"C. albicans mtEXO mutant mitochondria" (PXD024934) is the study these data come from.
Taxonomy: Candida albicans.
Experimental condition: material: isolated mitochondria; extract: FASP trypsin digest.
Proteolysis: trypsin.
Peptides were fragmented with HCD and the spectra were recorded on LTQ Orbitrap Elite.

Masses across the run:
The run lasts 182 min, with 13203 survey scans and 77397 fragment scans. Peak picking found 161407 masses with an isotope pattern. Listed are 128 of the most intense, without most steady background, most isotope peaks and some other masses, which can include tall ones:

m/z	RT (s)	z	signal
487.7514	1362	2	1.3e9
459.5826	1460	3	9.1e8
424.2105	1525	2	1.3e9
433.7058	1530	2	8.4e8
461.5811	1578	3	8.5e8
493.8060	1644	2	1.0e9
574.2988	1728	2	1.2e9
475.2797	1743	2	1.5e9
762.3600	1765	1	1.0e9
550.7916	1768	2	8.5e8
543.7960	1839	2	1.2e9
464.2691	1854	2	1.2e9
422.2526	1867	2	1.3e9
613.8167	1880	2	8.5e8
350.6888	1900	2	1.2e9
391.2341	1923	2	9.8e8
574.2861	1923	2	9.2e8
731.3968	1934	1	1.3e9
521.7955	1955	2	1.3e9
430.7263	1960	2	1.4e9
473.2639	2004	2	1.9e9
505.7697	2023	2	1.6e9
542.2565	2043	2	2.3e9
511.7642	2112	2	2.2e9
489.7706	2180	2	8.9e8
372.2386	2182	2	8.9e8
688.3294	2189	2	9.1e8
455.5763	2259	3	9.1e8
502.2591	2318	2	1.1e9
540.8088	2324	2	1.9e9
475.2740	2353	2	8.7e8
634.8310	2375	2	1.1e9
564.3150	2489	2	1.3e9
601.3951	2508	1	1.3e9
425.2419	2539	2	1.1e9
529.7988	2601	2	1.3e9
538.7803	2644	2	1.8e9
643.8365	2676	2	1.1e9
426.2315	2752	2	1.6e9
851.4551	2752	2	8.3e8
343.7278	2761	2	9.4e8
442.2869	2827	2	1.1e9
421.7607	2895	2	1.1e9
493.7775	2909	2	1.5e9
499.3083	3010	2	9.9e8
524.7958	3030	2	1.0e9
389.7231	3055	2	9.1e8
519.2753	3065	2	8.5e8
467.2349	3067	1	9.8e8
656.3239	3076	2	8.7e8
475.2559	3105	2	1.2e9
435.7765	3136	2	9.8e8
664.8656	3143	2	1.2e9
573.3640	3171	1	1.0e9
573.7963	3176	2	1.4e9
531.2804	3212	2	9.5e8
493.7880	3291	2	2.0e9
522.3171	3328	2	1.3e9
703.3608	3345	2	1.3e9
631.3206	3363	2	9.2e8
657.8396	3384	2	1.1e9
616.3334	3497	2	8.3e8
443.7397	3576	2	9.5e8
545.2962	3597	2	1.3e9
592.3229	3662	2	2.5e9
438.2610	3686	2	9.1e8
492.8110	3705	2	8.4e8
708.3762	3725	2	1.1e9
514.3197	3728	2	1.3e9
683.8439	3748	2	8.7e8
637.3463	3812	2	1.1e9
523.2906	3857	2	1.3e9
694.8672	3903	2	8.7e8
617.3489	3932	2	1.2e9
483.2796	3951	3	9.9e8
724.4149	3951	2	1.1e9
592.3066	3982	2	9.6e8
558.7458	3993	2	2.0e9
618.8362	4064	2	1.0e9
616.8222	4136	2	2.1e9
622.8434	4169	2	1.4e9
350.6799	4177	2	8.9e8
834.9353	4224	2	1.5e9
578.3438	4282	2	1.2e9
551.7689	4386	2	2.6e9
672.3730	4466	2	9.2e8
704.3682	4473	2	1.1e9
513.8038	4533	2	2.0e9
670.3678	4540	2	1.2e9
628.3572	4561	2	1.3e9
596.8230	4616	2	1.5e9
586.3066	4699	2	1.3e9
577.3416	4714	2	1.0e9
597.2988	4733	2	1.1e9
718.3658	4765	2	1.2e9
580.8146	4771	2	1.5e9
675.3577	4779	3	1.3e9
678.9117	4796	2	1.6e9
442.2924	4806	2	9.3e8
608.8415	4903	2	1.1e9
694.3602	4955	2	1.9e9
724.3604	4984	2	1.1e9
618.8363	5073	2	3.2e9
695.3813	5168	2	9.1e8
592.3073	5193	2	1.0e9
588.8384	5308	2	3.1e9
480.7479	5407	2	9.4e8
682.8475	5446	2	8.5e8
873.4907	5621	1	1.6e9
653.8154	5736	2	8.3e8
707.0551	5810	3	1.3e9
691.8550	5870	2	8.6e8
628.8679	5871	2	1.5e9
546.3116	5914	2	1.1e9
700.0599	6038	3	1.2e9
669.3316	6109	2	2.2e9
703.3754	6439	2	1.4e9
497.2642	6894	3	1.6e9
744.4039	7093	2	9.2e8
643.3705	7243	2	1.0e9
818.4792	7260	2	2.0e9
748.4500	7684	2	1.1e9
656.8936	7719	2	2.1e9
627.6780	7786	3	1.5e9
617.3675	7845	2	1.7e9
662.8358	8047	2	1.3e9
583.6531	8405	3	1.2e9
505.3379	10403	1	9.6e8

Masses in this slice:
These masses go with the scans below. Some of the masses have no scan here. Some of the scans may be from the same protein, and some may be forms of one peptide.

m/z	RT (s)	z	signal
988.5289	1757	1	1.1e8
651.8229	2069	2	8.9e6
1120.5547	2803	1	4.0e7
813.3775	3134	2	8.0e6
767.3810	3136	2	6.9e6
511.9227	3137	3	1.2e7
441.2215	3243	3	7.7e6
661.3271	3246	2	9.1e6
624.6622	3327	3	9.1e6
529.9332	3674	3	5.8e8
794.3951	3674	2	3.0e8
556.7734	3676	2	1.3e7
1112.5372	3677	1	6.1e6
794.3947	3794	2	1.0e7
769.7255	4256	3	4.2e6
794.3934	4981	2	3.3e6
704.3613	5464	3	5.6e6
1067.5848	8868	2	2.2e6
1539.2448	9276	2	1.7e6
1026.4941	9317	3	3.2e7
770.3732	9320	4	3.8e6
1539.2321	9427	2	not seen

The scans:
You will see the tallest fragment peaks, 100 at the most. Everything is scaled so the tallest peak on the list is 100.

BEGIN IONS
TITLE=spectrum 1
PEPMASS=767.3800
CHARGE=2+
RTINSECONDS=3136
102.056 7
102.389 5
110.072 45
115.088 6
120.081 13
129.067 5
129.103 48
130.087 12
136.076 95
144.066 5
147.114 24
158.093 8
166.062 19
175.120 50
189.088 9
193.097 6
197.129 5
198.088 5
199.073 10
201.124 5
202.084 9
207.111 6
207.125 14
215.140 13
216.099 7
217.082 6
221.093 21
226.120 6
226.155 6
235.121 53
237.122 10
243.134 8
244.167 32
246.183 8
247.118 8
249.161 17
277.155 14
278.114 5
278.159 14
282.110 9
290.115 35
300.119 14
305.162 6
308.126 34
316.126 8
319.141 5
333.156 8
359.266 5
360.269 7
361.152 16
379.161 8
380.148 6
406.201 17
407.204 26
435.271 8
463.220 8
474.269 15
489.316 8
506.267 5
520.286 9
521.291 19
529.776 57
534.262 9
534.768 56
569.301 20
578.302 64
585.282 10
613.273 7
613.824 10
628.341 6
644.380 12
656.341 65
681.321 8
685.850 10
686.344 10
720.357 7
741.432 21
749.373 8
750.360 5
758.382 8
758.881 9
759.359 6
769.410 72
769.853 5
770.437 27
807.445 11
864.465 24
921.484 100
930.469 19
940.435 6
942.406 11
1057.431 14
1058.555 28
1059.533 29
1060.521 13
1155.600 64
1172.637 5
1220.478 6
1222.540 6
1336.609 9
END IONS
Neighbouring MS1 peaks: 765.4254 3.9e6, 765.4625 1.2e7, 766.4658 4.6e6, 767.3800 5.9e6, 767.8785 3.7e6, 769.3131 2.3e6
Interpretation: YGSAPHGGYGIGLER
Reliability: very strong
Other contenders: nothing close
Source protein: asparagine--tRNA ligase (DED81, Q59R18)
Annotated peaks: {"imm(E)": 102.06, "imm(H)": 110.07, "imm(Y)": 136.08, "y1-17": 158.09, "y1": 175.12, "a2": 193.10, "internal GSA-18": 198.09, "internal PH-28": 207.13, "internal LE-28": 215.14, "internal GSA": 216.10, "b2": 221.09, "internal PH": 235.12, "internal LE": 243.13, "internal GGY": 278.11, "b3-18": 290.12, "b3": 308.13, "b4-18": 361.15, "b4": 379.16, "y4": 474.27, "y10(2+)": 529.78, "y11-18(2+)": 569.30, "y11(2+)": 578.30, "a6": 585.28, "b6": 613.27, "y12(2+)": 613.82, "y6": 644.38, "y14(2+)": 685.85, "p-18(2+)": 758.38, "p-18(2+)+i": 758.88, "y7": 807.45, "y8": 864.47, "y9": 921.48, "y10": 1058.56, "y11": 1155.60}

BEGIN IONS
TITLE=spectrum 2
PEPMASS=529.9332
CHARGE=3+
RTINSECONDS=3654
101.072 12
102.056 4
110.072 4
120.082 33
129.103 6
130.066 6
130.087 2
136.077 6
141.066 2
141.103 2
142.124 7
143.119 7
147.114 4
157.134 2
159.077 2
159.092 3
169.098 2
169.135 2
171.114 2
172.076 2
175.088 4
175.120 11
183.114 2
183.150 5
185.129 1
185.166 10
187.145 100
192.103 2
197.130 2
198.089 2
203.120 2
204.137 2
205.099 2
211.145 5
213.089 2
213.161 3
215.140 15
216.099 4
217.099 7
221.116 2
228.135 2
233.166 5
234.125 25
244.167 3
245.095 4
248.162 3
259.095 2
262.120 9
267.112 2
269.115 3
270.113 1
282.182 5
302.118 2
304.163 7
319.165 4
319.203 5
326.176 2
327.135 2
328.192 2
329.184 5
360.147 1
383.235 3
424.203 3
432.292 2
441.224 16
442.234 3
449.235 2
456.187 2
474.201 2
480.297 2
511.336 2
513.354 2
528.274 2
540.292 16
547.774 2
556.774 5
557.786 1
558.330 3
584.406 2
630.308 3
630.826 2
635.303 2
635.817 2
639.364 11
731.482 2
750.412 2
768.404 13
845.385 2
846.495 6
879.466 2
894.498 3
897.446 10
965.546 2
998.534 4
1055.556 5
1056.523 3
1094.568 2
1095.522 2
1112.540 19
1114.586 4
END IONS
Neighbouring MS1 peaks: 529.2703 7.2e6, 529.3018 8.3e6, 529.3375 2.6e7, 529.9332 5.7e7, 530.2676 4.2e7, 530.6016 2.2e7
Interpretation: TINFGGTEEVVHER
Reliability: very strong
Other contenders: nothing close
Source protein: Ketol-acid reductoisomerase, mitochondrial (ILV5, A0A1D8PPG7)
Annotated peaks: {"imm(E)": 102.06, "imm(H)": 110.07, "imm(F)": 120.08, "internal GT-18": 141.07, "internal GT": 159.08, "y1": 175.12, "a2": 187.15, "b2-18": 197.13, "internal GGT-18": 198.09, "internal FG": 205.10, "b2": 215.14, "internal GGT": 216.10, "y3(2+)": 221.12, "internal IN": 228.14, "internal NF-28": 234.13, "internal EE": 259.10, "internal NF": 262.12, "internal HE": 267.11, "y2": 304.16, "internal EVV": 328.19, "b3": 329.18, "y3": 441.22, "y4": 540.29, "y10-18(2+)": 547.77, "y10(2+)": 556.77, "y11(2+)": 630.31, "y5": 639.36, "y6": 768.40, "y7": 897.45, "y10-17": 1095.52, "y10": 1112.54}

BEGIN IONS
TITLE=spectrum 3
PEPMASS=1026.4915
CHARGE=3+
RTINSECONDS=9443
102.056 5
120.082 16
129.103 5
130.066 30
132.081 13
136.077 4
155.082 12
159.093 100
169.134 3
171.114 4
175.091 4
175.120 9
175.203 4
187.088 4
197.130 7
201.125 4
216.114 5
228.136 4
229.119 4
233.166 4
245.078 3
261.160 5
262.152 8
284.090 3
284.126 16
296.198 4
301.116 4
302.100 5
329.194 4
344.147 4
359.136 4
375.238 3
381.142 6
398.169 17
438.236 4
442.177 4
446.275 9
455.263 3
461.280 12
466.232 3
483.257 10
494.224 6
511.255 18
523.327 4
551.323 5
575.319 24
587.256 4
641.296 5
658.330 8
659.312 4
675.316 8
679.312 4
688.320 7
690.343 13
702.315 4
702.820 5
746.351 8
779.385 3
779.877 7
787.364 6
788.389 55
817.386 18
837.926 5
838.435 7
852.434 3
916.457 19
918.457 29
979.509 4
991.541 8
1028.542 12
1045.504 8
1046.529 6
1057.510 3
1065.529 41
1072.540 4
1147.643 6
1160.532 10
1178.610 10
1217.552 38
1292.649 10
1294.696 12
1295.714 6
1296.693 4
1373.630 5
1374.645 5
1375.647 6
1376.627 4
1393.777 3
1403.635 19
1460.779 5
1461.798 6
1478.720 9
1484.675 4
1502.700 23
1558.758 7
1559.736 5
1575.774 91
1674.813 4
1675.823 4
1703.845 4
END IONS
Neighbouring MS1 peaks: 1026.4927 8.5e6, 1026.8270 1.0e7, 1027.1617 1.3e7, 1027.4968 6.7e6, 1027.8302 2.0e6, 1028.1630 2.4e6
Interpretation: KGSSWEAAVEDGWVPGENLFEVDEAISR
Reliability: very strong
Other contenders: nothing close
Source protein: Ketol-acid reductoisomerase, mitochondrial (ILV5, A0A1D8PPG7)
Annotated peaks: {"imm(E)": 102.06, "imm(F)": 120.08, "internal PG": 155.08, "imm(W)": 159.09, "internal VP-28": 169.13, "internal AV": 171.11, "y1": 175.12, "internal VP": 197.13, "internal IS": 201.13, "internal NL": 228.14, "internal VE": 229.12, "internal LF-28": 233.17, "internal ED": 245.08, "internal LF": 261.16, "y2": 262.15, "internal EDG-18": 284.09, "internal PGE": 284.13, "internal GEN": 301.12, "internal EDG": 302.10, "internal VED": 344.15, "internal DGW": 359.14, "y3": 375.24, "internal PGEN": 398.17, "y4": 446.28, "internal PGENL": 511.26, "y5": 575.32, "b6": 675.32, "y6": 690.34, "b13(2+)": 702.32, "b13(2+)+i": 702.82, "b7": 746.35, "y14-18(2+)": 779.39, "y14-17(2+)": 779.88, "y14(2+)": 788.39, "b8": 817.39, "y15(2+)": 837.93, "y15(2+)+i": 838.44, "b9": 916.46, "y8": 918.46, "b10": 1045.50, "y9": 1065.53, "b11": 1160.53, "y10": 1178.61, "b12": 1217.55, "y11": 1292.65, "b13": 1403.64, "y13": 1478.72, "b14-18": 1484.68, "b14": 1502.70, "y14-17": 1558.76, "y14": 1575.77}

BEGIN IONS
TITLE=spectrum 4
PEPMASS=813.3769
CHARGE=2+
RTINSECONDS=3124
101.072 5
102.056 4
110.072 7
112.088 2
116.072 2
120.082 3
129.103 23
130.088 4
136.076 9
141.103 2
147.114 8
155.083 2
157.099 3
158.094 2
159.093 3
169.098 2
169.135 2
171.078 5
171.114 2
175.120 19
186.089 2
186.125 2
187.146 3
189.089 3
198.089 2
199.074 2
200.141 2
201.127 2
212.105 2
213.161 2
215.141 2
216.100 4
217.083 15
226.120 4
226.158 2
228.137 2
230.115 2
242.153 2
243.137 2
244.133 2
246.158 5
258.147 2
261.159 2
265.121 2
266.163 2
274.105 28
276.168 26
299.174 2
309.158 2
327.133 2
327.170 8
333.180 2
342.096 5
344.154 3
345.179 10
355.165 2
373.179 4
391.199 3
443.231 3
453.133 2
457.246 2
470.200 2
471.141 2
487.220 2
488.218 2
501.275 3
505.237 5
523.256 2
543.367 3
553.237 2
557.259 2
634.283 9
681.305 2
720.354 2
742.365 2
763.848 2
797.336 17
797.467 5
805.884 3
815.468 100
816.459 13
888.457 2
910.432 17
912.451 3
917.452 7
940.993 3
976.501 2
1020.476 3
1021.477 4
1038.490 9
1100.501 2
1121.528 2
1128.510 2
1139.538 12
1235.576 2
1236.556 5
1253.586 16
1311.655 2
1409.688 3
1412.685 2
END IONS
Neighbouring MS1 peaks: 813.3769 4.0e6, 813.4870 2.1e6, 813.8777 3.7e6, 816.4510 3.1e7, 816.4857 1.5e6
Interpretation: TDGVNTQLYENDTR
Reliability: very strong
Other contenders: nothing close
Source protein: Transcription elongation factor (CAALFM_C101860WA, Q59T94)
Annotated peaks: {"imm(Q)": 101.07, "imm(E)": 102.06, "imm(R-17)": 112.09, "imm(Y)": 136.08, "y1-17": 158.09, "y1": 175.12, "a2": 189.09, "b2-18": 199.07, "b2": 217.08, "b3": 274.11, "y2": 276.17, "a4": 345.18, "b4-18": 355.17, "b4": 373.18, "y3": 391.20, "internal VNTQ": 443.23, "internal NTQL": 457.25, "b5": 487.22, "y4-17": 488.22, "y4": 505.24, "y5": 634.28, "y7": 910.43, "y8-18": 1020.48, "y8": 1038.49, "b10": 1121.53, "y9": 1139.54, "y10-17": 1236.56, "y10": 1253.59, "y12": 1409.69}

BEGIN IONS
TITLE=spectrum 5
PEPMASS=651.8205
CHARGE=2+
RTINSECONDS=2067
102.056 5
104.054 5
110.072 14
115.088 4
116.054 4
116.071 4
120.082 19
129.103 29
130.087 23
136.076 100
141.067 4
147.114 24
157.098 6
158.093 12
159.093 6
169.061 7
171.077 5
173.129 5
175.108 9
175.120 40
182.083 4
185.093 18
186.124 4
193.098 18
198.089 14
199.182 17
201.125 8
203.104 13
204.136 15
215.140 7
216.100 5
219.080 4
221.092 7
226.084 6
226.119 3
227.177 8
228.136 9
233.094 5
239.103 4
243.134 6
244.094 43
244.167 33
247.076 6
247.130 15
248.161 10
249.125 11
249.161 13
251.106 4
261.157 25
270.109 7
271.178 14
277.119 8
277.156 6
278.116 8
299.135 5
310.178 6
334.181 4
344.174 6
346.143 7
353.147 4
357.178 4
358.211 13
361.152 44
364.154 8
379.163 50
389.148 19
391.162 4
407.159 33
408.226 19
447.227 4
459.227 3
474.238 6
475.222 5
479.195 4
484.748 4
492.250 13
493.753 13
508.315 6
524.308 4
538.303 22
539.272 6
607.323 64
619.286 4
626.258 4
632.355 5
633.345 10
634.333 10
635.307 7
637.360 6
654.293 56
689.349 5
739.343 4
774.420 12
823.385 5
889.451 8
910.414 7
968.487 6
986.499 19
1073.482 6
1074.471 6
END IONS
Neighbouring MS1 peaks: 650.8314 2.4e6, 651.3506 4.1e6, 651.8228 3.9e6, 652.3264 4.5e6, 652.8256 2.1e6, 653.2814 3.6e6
Interpretation: no confident match

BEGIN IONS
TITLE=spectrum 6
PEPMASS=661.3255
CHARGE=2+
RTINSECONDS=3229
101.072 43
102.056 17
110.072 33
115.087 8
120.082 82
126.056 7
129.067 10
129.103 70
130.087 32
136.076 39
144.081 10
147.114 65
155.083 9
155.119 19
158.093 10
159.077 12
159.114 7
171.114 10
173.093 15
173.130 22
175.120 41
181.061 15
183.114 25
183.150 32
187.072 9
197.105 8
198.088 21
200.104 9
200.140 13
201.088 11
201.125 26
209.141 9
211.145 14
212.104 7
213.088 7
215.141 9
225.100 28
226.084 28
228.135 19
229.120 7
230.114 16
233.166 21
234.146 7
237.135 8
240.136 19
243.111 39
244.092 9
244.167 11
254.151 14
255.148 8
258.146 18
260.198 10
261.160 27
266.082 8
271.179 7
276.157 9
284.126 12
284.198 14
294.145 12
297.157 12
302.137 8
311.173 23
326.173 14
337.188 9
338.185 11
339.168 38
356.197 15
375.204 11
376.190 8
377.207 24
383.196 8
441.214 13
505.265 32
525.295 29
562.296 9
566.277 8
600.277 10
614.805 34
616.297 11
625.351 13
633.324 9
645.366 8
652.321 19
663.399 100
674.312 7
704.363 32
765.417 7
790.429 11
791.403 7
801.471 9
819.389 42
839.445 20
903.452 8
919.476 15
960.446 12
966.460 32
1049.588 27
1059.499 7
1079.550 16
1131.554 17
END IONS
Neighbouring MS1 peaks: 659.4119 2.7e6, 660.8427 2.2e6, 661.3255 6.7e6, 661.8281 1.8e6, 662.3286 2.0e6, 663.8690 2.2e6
Interpretation: QNLFDAQGATEK
Reliability: very strong
Other contenders: nothing close
Source protein: Transcription elongation factor (CAALFM_C101860WA, Q59T94)
Annotated peaks: {"a1": 101.07, "imm(E)": 102.06, "imm(F)": 120.08, "y1-18": 129.10, "y1-17": 130.09, "y1": 147.11, "internal GAT-18": 212.10, "b2-18": 225.10, "b2-17": 226.08, "internal GAT": 230.11, "b2": 243.11, "y2-18": 258.15, "y2": 276.16, "internal ATE-18": 284.13, "internal ATE": 302.14, "b3-18": 338.19, "b3-17": 339.17, "b3": 356.20, "internal NLF": 375.20, "internal LFD": 376.19, "y3": 377.21, "y5": 505.27, "b5-18": 600.28, "y6-17": 616.30, "y6": 633.32, "p-18(2+)": 652.32, "y7": 704.36, "y8": 819.39, "y9": 966.46, "y10": 1079.55}

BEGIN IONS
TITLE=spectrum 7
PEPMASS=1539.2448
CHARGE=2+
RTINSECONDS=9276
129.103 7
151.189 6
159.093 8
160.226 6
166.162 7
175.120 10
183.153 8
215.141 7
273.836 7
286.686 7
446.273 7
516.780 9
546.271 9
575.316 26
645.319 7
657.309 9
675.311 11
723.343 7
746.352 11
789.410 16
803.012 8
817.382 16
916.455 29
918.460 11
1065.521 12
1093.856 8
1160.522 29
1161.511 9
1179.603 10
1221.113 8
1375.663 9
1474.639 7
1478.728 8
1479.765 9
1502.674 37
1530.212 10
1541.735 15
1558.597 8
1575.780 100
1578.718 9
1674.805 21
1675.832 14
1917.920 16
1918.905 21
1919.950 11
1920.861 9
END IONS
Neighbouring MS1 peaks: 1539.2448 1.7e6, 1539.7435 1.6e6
Same neutral mass as scan 3, in a different charge state, but 3 min earlier. Shared peaks include that scan's b14, y1, y4, y5, y8, y9, y13 and y14.
Interpretation: KGSSWEAAVEDGWVPGENLFEVDEAISR
Reliability: strong
Other contenders: nothing close
Source protein: Ketol-acid reductoisomerase, mitochondrial (ILV5, A0A1D8PPG7)
Annotated peaks: {"imm(W)": 159.09, "y1": 175.12, "y4": 446.27, "b5": 546.27, "y5": 575.32, "b6-18": 657.31, "b6": 675.31, "b7": 746.35, "y7": 789.41, "b8": 817.38, "b9": 916.46, "y8": 918.46, "y9": 1065.52, "b11": 1160.52, "y13": 1478.73, "b14": 1502.67, "p-18(2+)": 1530.21, "y14": 1575.78, "y15": 1674.81, "y17": 1917.92}

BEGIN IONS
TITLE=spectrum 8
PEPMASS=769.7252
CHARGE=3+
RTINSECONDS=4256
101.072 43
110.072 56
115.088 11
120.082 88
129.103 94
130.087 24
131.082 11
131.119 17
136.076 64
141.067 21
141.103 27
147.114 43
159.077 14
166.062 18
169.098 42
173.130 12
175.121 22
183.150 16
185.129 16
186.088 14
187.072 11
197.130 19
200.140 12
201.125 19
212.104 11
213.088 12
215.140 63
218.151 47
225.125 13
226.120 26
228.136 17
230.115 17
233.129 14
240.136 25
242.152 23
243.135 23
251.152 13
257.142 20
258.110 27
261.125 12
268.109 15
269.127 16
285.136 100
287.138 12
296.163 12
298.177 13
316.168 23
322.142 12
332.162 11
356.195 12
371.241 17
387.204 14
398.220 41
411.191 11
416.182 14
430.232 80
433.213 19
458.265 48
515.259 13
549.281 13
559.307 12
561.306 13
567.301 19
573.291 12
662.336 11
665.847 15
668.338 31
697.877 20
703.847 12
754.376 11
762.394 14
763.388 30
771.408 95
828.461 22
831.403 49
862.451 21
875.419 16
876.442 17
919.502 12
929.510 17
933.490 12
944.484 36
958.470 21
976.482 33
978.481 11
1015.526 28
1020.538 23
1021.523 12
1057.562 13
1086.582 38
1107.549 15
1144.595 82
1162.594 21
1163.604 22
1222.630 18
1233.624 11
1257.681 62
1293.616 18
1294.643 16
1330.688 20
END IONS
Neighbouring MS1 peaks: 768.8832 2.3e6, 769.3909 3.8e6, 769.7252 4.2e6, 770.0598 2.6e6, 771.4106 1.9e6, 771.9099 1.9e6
Interpretation: GTQEKPYATPAFALYTHPDAK selected as M+1
Reliability: very strong
Other contenders: nothing close
Source protein: asparagine--tRNA ligase (DED81, Q59R18)
Annotated peaks: {"imm(Q)": 101.07, "imm(H)": 110.07, "imm(F)": 120.08, "y1-18": 129.10, "y1-17": 130.09, "a2": 131.08, "imm(Y)": 136.08, "b2-18": 141.07, "y1": 147.11, "b2": 159.08, "y2-18": 200.14, "y2-17": 201.13, "y2": 218.15, "b3-18": 269.13, "b3": 287.14, "internal PAF": 316.17, "internal PYA": 332.16, "internal PAFA": 387.20, "b4": 416.18, "y4": 430.23, "internal PYAT": 433.21, "y5-18": 549.28, "y10-17(2+)": 573.29, "y12(2+)": 665.85, "y6": 668.34, "p-18(3+)": 763.39, "y7": 831.40, "y8": 944.48, "b9-18": 958.47, "b9": 976.48, "b18-18(2+)": 978.48, "y9": 1015.53, "y10-18": 1144.60, "y10": 1162.59, "y10+i": 1163.60, "y11": 1233.62, "y12": 1330.69}

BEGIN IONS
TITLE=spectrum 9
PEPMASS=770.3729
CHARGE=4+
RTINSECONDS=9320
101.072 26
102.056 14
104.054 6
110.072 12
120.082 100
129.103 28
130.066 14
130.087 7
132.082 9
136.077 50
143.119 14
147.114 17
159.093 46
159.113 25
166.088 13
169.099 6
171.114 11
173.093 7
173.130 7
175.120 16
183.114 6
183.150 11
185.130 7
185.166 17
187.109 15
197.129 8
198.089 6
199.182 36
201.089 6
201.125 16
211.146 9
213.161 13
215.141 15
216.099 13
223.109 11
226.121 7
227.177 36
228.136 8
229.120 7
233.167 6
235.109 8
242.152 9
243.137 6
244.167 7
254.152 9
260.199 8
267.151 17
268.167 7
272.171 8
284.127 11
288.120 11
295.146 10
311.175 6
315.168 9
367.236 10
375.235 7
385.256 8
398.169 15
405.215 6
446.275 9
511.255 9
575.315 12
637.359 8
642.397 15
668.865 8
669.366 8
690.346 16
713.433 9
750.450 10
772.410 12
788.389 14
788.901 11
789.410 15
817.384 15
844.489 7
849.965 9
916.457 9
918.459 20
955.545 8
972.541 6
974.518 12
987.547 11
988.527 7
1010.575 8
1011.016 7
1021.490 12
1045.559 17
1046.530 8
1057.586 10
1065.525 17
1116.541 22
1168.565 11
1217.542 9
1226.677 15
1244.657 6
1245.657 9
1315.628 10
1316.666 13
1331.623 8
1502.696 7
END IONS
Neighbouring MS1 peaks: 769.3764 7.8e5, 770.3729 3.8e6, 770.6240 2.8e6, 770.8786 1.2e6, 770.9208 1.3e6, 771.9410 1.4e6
Interpretation: KGSSWEAAVEDGWVPGENLFEVDEAISR selected as M+1
Reliability: strong
Other contenders: nothing close
Source protein: Ketol-acid reductoisomerase, mitochondrial (ILV5, A0A1D8PPG7)
Annotated peaks: {"imm(E)": 102.06, "imm(F)": 120.08, "imm(W)": 159.09, "b2-17": 169.10, "y1": 175.12, "internal AAV": 242.15, "internal VPG": 254.15, "internal PGE": 284.13, "y3": 375.24, "internal PGEN": 398.17, "y4": 446.28, "internal PGENL": 511.26, "y5": 575.32, "y6": 690.35, "y14(2+)": 788.39, "y7": 789.41, "b8": 817.38, "b9": 916.46, "y8": 918.46, "y9": 1065.53, "b12": 1217.54, "b14": 1502.70}

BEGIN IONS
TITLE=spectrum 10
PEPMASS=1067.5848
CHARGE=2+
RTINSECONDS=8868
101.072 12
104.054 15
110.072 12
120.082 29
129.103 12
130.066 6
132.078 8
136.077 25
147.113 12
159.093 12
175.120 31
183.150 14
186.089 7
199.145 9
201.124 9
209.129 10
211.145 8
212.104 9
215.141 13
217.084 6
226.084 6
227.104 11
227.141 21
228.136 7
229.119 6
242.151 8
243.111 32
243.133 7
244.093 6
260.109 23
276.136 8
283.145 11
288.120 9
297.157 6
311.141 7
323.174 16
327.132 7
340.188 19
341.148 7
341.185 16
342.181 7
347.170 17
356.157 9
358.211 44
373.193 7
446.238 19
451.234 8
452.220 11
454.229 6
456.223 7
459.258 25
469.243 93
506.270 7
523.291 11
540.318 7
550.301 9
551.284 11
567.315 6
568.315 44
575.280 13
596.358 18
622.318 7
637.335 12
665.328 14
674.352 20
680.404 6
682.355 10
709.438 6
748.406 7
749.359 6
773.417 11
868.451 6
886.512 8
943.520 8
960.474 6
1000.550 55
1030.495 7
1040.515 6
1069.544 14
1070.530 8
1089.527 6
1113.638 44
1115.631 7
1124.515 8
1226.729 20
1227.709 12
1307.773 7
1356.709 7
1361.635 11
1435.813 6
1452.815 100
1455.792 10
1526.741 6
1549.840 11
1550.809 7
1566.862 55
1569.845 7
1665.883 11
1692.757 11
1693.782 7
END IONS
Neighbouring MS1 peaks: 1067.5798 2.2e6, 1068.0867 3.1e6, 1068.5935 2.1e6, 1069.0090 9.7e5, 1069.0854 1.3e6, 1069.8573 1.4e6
Interpretation: none found

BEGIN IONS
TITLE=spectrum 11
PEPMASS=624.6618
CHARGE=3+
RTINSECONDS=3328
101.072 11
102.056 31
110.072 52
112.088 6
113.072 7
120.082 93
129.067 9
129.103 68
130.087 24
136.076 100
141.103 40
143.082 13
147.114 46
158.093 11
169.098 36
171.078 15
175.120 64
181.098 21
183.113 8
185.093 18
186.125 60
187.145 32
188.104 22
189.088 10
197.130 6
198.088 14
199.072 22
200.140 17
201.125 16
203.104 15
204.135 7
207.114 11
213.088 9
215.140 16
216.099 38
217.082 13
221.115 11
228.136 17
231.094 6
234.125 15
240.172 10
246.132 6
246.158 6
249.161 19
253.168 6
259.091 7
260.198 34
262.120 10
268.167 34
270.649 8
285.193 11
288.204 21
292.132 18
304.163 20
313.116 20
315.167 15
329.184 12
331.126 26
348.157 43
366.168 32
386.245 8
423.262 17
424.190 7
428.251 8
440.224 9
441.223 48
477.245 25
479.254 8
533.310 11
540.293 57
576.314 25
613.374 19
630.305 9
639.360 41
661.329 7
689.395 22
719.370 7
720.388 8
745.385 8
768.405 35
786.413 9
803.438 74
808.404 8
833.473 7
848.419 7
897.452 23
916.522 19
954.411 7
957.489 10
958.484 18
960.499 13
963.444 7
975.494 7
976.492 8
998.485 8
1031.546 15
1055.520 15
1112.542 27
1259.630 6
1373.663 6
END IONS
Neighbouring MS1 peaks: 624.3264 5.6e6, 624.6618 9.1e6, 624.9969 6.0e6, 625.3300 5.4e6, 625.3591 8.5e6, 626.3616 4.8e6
Against scan 2, the neutral mass is about 284.19 Da heavier. The peaks in common include scan 2's y3, y3(2+), y4, y5, y6, y7, y10 and y11(2+). Shifted by that mass: scan 2's b3 to 613.37 (b6 here).
Interpretation: GVKTINFGGTEEVVHER
Reliability: very strong
Other contenders: nothing close
Source protein: Ketol-acid reductoisomerase, mitochondrial (ILV5, A0A1D8PPG7)
Annotated peaks: {"imm(E)": 102.06, "imm(H)": 110.07, "imm(R-17)": 112.09, "imm(F)": 120.08, "a2": 129.10, "y1-17": 158.09, "y1": 175.12, "internal GGT-18": 198.09, "internal GGT": 216.10, "y3(2+)": 221.12, "internal FGG": 262.12, "b3-17": 268.17, "y4(2+)": 270.65, "b3": 285.19, "y2": 304.16, "internal TIN": 329.18, "b4": 386.25, "y3-17": 424.19, "y7-18(2+)": 440.22, "y3": 441.22, "y4": 540.29, "b6": 613.37, "y11(2+)": 630.31, "y5": 639.36, "y6": 768.41, "y7": 897.45, "y8": 998.49, "y9": 1055.52, "y10": 1112.54, "y12": 1373.66}

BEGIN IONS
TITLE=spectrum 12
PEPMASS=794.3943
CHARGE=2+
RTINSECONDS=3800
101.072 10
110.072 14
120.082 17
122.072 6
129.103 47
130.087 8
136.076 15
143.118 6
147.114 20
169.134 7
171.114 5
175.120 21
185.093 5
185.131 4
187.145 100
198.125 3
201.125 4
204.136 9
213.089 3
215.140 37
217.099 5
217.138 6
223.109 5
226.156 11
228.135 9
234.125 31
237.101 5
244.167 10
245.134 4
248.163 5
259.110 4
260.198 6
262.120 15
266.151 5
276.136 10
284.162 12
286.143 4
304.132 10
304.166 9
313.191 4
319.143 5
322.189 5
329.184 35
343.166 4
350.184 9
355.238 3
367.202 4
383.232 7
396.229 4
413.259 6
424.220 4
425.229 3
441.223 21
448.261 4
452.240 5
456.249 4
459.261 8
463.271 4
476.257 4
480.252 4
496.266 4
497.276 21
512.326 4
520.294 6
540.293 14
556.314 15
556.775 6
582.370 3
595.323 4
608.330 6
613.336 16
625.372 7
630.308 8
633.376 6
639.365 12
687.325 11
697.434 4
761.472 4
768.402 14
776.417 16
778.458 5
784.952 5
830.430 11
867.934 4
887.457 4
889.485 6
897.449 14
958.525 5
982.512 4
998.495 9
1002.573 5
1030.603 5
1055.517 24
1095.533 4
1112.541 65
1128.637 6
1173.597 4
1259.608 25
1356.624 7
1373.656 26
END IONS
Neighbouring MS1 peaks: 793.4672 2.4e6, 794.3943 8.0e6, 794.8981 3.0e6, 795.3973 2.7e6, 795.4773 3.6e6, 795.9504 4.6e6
Same neutral mass as scan 2, in a different charge state, but 2 min later. Recurring here: scan 2's y3, y4, y5, y6, y7, y10, y10(2+) and y11(2+).
Interpretation: TINFGGTEEVVHER
Reliability: very strong
Other contenders: nothing close
Source protein: Ketol-acid reductoisomerase, mitochondrial (ILV5, A0A1D8PPG7)
Annotated peaks: {"imm(H)": 110.07, "imm(F)": 120.08, "y1": 175.12, "a2": 187.15, "b2": 215.14, "internal IN": 228.14, "internal NF-28": 234.13, "internal NF": 262.12, "y2": 304.17, "internal NFG": 319.14, "b3": 329.18, "y3": 441.22, "a4": 448.26, "b4": 476.26, "y4": 540.29, "y10(2+)": 556.78, "y11(2+)": 630.31, "y5": 639.37, "y12(2+)": 687.33, "y6": 768.40, "y7": 897.45, "y8": 998.50, "y9": 1055.52, "y10": 1112.54, "y11": 1259.61, "y12-17": 1356.62, "y12": 1373.66}
Apparently also in the isolation window: KPTSGILLYGPPGTGK (2+, m/z 793.46): y1 147.11, y2 204.14, b2 226.16, y5 459.26, y6 556.31, y7 613.34, b7 697.43, y9 889.49, y10 1002.57, b10 1030.60

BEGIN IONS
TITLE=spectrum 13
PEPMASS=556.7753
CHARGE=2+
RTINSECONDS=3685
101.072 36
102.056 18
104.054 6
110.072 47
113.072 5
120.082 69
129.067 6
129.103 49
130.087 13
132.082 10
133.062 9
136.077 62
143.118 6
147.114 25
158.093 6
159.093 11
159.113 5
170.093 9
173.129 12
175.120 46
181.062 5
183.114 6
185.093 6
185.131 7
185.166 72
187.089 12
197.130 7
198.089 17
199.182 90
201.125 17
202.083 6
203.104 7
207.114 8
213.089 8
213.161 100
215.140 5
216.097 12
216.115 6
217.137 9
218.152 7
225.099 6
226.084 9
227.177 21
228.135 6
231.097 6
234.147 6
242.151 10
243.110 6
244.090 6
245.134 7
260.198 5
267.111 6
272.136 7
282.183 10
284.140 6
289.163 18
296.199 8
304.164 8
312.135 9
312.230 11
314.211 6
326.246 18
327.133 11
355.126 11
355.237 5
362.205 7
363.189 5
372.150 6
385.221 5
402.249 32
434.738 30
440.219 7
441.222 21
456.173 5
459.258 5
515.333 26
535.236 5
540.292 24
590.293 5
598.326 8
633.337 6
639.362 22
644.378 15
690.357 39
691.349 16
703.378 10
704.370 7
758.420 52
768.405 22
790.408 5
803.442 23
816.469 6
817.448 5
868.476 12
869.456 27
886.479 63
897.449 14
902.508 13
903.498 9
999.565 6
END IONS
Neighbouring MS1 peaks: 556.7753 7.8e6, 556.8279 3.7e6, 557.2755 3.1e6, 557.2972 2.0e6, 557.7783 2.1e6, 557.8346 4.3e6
Compared with scan 12, the neutral mass is about 475.24 Da lighter. The peaks in common include that scan's y1, y2, y3, y4, y5, y6 and y7.
Interpretation: GGTEEVVHER
Reliability: very strong
Other contenders: nothing close
Source protein: Ketol-acid reductoisomerase, mitochondrial (ILV5, A0A1D8PPG7)
Annotated peaks: {"imm(E)": 102.06, "imm(H)": 110.07, "y1-17": 158.09, "y1": 175.12, "b3-18": 198.09, "b3": 216.10, "y2": 304.16, "b4-18": 327.13, "y7-18(2+)": 440.22, "y3": 441.22, "b5-18": 456.17, "y4": 540.29, "y5": 639.36, "y6": 768.41, "y7": 897.45}

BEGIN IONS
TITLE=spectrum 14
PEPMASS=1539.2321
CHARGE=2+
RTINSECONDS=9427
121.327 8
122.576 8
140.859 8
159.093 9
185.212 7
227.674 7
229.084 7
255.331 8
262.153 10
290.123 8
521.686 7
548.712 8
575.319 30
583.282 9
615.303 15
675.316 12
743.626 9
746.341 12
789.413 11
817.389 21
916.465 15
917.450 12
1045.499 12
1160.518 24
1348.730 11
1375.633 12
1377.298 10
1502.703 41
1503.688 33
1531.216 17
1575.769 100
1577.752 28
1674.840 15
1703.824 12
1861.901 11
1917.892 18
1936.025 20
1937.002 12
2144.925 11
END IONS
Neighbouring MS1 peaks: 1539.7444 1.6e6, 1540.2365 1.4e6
Same neutral mass as scan 3, in a different charge state and at about the same time. Shared peaks include scan 3's b8, b9, b10, b11, b14, y2, y5 and y14.
Interpretation: KGSSWEAAVEDGWVPGENLFEVDEAISR
Reliability: strong
Other contenders: nothing close
Source protein: Ketol-acid reductoisomerase, mitochondrial (ILV5, A0A1D8PPG7)
Annotated peaks: {"imm(W)": 159.09, "y2": 262.15, "y5": 575.32, "b6": 675.32, "b7": 746.34, "y7": 789.41, "b8": 817.39, "b9": 916.47, "b10": 1045.50, "b11": 1160.52, "b14": 1502.70, "y14": 1575.77, "y15": 1674.84}

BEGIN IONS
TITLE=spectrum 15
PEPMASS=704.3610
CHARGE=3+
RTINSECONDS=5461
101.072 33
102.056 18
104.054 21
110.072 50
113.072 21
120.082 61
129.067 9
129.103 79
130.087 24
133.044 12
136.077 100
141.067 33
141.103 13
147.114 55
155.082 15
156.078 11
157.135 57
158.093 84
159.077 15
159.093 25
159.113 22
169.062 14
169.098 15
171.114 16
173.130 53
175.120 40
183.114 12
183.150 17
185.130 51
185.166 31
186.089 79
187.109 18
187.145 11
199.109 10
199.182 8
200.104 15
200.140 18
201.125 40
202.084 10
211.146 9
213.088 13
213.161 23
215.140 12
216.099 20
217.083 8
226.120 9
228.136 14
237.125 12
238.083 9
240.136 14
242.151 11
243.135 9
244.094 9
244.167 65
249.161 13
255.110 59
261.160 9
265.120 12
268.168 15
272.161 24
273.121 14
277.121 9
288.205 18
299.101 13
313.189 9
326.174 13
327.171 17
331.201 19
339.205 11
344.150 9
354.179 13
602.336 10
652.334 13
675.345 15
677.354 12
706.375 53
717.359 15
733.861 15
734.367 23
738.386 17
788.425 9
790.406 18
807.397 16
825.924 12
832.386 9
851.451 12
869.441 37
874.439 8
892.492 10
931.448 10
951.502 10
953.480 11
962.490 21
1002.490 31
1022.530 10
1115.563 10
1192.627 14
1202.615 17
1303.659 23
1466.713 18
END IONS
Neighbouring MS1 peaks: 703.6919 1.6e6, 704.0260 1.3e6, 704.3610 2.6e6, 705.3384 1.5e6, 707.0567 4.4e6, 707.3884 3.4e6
Interpretation: NASVSALYTSLAVDRDDSPK selected as M+2
Reliability: very strong
Other contenders: nothing close
Source protein: Transcription elongation factor (CAALFM_C101860WA, Q59T94)
Annotated peaks: {"y1-18": 129.10, "y1-17": 130.09, "imm(Y)": 136.08, "y1": 147.11, "a2": 158.09, "b2-17": 169.06, "b2": 186.09, "y2": 244.17, "b3-18": 255.11, "internal SAL": 272.16, "b3": 273.12, "y3-18": 313.19, "y3": 331.20, "b4-18": 354.18, "y12(2+)": 652.33, "y6": 717.36, "y13(2+)": 733.86, "y13(2+)+i": 734.37, "y14(2+)": 790.41, "y15(2+)": 825.92, "y7": 832.39, "y16(2+)": 869.44, "y8": 931.45, "y18-18(2+)": 953.48, "y18(2+)": 962.49, "y9": 1002.49, "y11": 1202.62, "y12": 1303.66, "y13": 1466.71}

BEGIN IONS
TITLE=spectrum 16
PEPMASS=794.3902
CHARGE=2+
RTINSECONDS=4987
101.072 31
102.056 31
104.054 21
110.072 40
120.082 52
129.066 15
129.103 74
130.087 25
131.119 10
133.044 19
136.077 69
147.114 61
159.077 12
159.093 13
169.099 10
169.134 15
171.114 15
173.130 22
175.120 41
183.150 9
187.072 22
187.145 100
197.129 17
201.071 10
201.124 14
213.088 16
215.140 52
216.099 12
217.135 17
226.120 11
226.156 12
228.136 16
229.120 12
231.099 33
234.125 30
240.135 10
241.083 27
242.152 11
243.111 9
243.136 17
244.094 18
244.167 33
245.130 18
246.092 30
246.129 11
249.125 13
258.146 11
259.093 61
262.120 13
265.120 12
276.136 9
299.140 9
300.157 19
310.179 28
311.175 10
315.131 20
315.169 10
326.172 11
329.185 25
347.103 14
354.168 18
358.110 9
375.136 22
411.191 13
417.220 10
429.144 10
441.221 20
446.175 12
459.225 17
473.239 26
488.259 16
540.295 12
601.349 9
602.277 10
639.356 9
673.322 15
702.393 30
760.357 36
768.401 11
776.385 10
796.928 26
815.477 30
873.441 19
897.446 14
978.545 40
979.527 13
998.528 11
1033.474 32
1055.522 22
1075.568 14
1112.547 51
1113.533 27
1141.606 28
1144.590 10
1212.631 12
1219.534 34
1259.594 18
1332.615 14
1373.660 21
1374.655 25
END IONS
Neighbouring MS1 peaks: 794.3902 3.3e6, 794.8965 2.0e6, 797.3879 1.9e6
Same precursor as scan 12, but 20 min later. Recurring here: that scan's y4, y5, y6, y7, y9, y10, y11 and y12.
Interpretation: TINFGGTEEVVHER
Reliability: strong
Other contenders: nothing close
Source protein: Ketol-acid reductoisomerase, mitochondrial (ILV5, A0A1D8PPG7)
Annotated peaks: {"imm(E)": 102.06, "imm(H)": 110.07, "imm(F)": 120.08, "y1": 175.12, "a2": 187.15, "b2-18": 197.13, "b2": 215.14, "internal GGT": 216.10, "internal FGG": 262.12, "b3-18": 311.18, "b3": 329.19, "y3": 441.22, "b4-17": 459.23, "y4": 540.30, "y5": 639.36, "b7-18": 673.32, "y6": 768.40, "y7": 897.45, "y9": 1055.52, "y10": 1112.55, "y11": 1259.59, "y12": 1373.66, "y12+i": 1374.66}
Apparently also in the isolation window: MNEAYYITIANQR (2+, m/z 793.89): b2 246.09, b3 375.14, y3 417.22, b4 446.18, y4 488.26, y5 601.35, y6 702.39, y7 815.48, y8 978.55, y9 1141.61

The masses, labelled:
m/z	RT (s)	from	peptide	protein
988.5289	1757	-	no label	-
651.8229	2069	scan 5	no label	-
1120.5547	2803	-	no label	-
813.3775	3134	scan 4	TDGVNTQLYENDTR	Transcription elongation factor (Q59T94)
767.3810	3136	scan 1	YGSAPHGGYGIGLER	DED81
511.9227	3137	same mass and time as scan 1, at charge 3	YGSAPHGGYGIGLER	DED81
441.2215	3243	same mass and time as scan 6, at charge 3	QNLFDAQGATEK	Transcription elongation factor (Q59T94)
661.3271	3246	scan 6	QNLFDAQGATEK	Transcription elongation factor (Q59T94)
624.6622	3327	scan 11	GVKTINFGGTEEVVHER	ILV5
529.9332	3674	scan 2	TINFGGTEEVVHER	ILV5
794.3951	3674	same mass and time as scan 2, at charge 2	TINFGGTEEVVHER	ILV5
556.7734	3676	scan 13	GGTEEVVHER	ILV5
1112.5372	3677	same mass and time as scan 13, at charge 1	GGTEEVVHER	ILV5
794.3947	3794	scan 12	TINFGGTEEVVHER	ILV5
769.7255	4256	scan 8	GTQEKPYATPAFALYTHPDAK selected as M+1	DED81
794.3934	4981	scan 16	TINFGGTEEVVHER	ILV5
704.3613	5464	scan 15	NASVSALYTSLAVDRDDSPK selected as M+2	Transcription elongation factor (Q59T94)
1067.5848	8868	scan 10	no label	-
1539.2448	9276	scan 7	KGSSWEAAVEDGWVPGENLFEVDEAISR	ILV5
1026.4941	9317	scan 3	KGSSWEAAVEDGWVPGENLFEVDEAISR	ILV5
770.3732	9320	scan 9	KGSSWEAAVEDGWVPGENLFEVDEAISR selected as M+1	ILV5
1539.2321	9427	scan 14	KGSSWEAAVEDGWVPGENLFEVDEAISR	ILV5

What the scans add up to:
- Scans 1 and 8: 2 peptides of asparagine--tRNA ligase (DED81, Q59R18). These scans cover residues 20-40 and 512-526 of its 552 residues.
- Scans 2, 3, 7, 9, 11, 12, 13, 14 and 16: 4 peptides of Ketol-acid reductoisomerase, mitochondrial (ILV5, A0A1D8PPG7). These scans cover residues 53-69 and 115-142 of its 400 residues.
- Scans 4, 6 and 15: 3 peptides of Transcription elongation factor (CAALFM_C101860WA, Q59T94). These scans cover residues 133-166 and 247-258 of its 305 residues.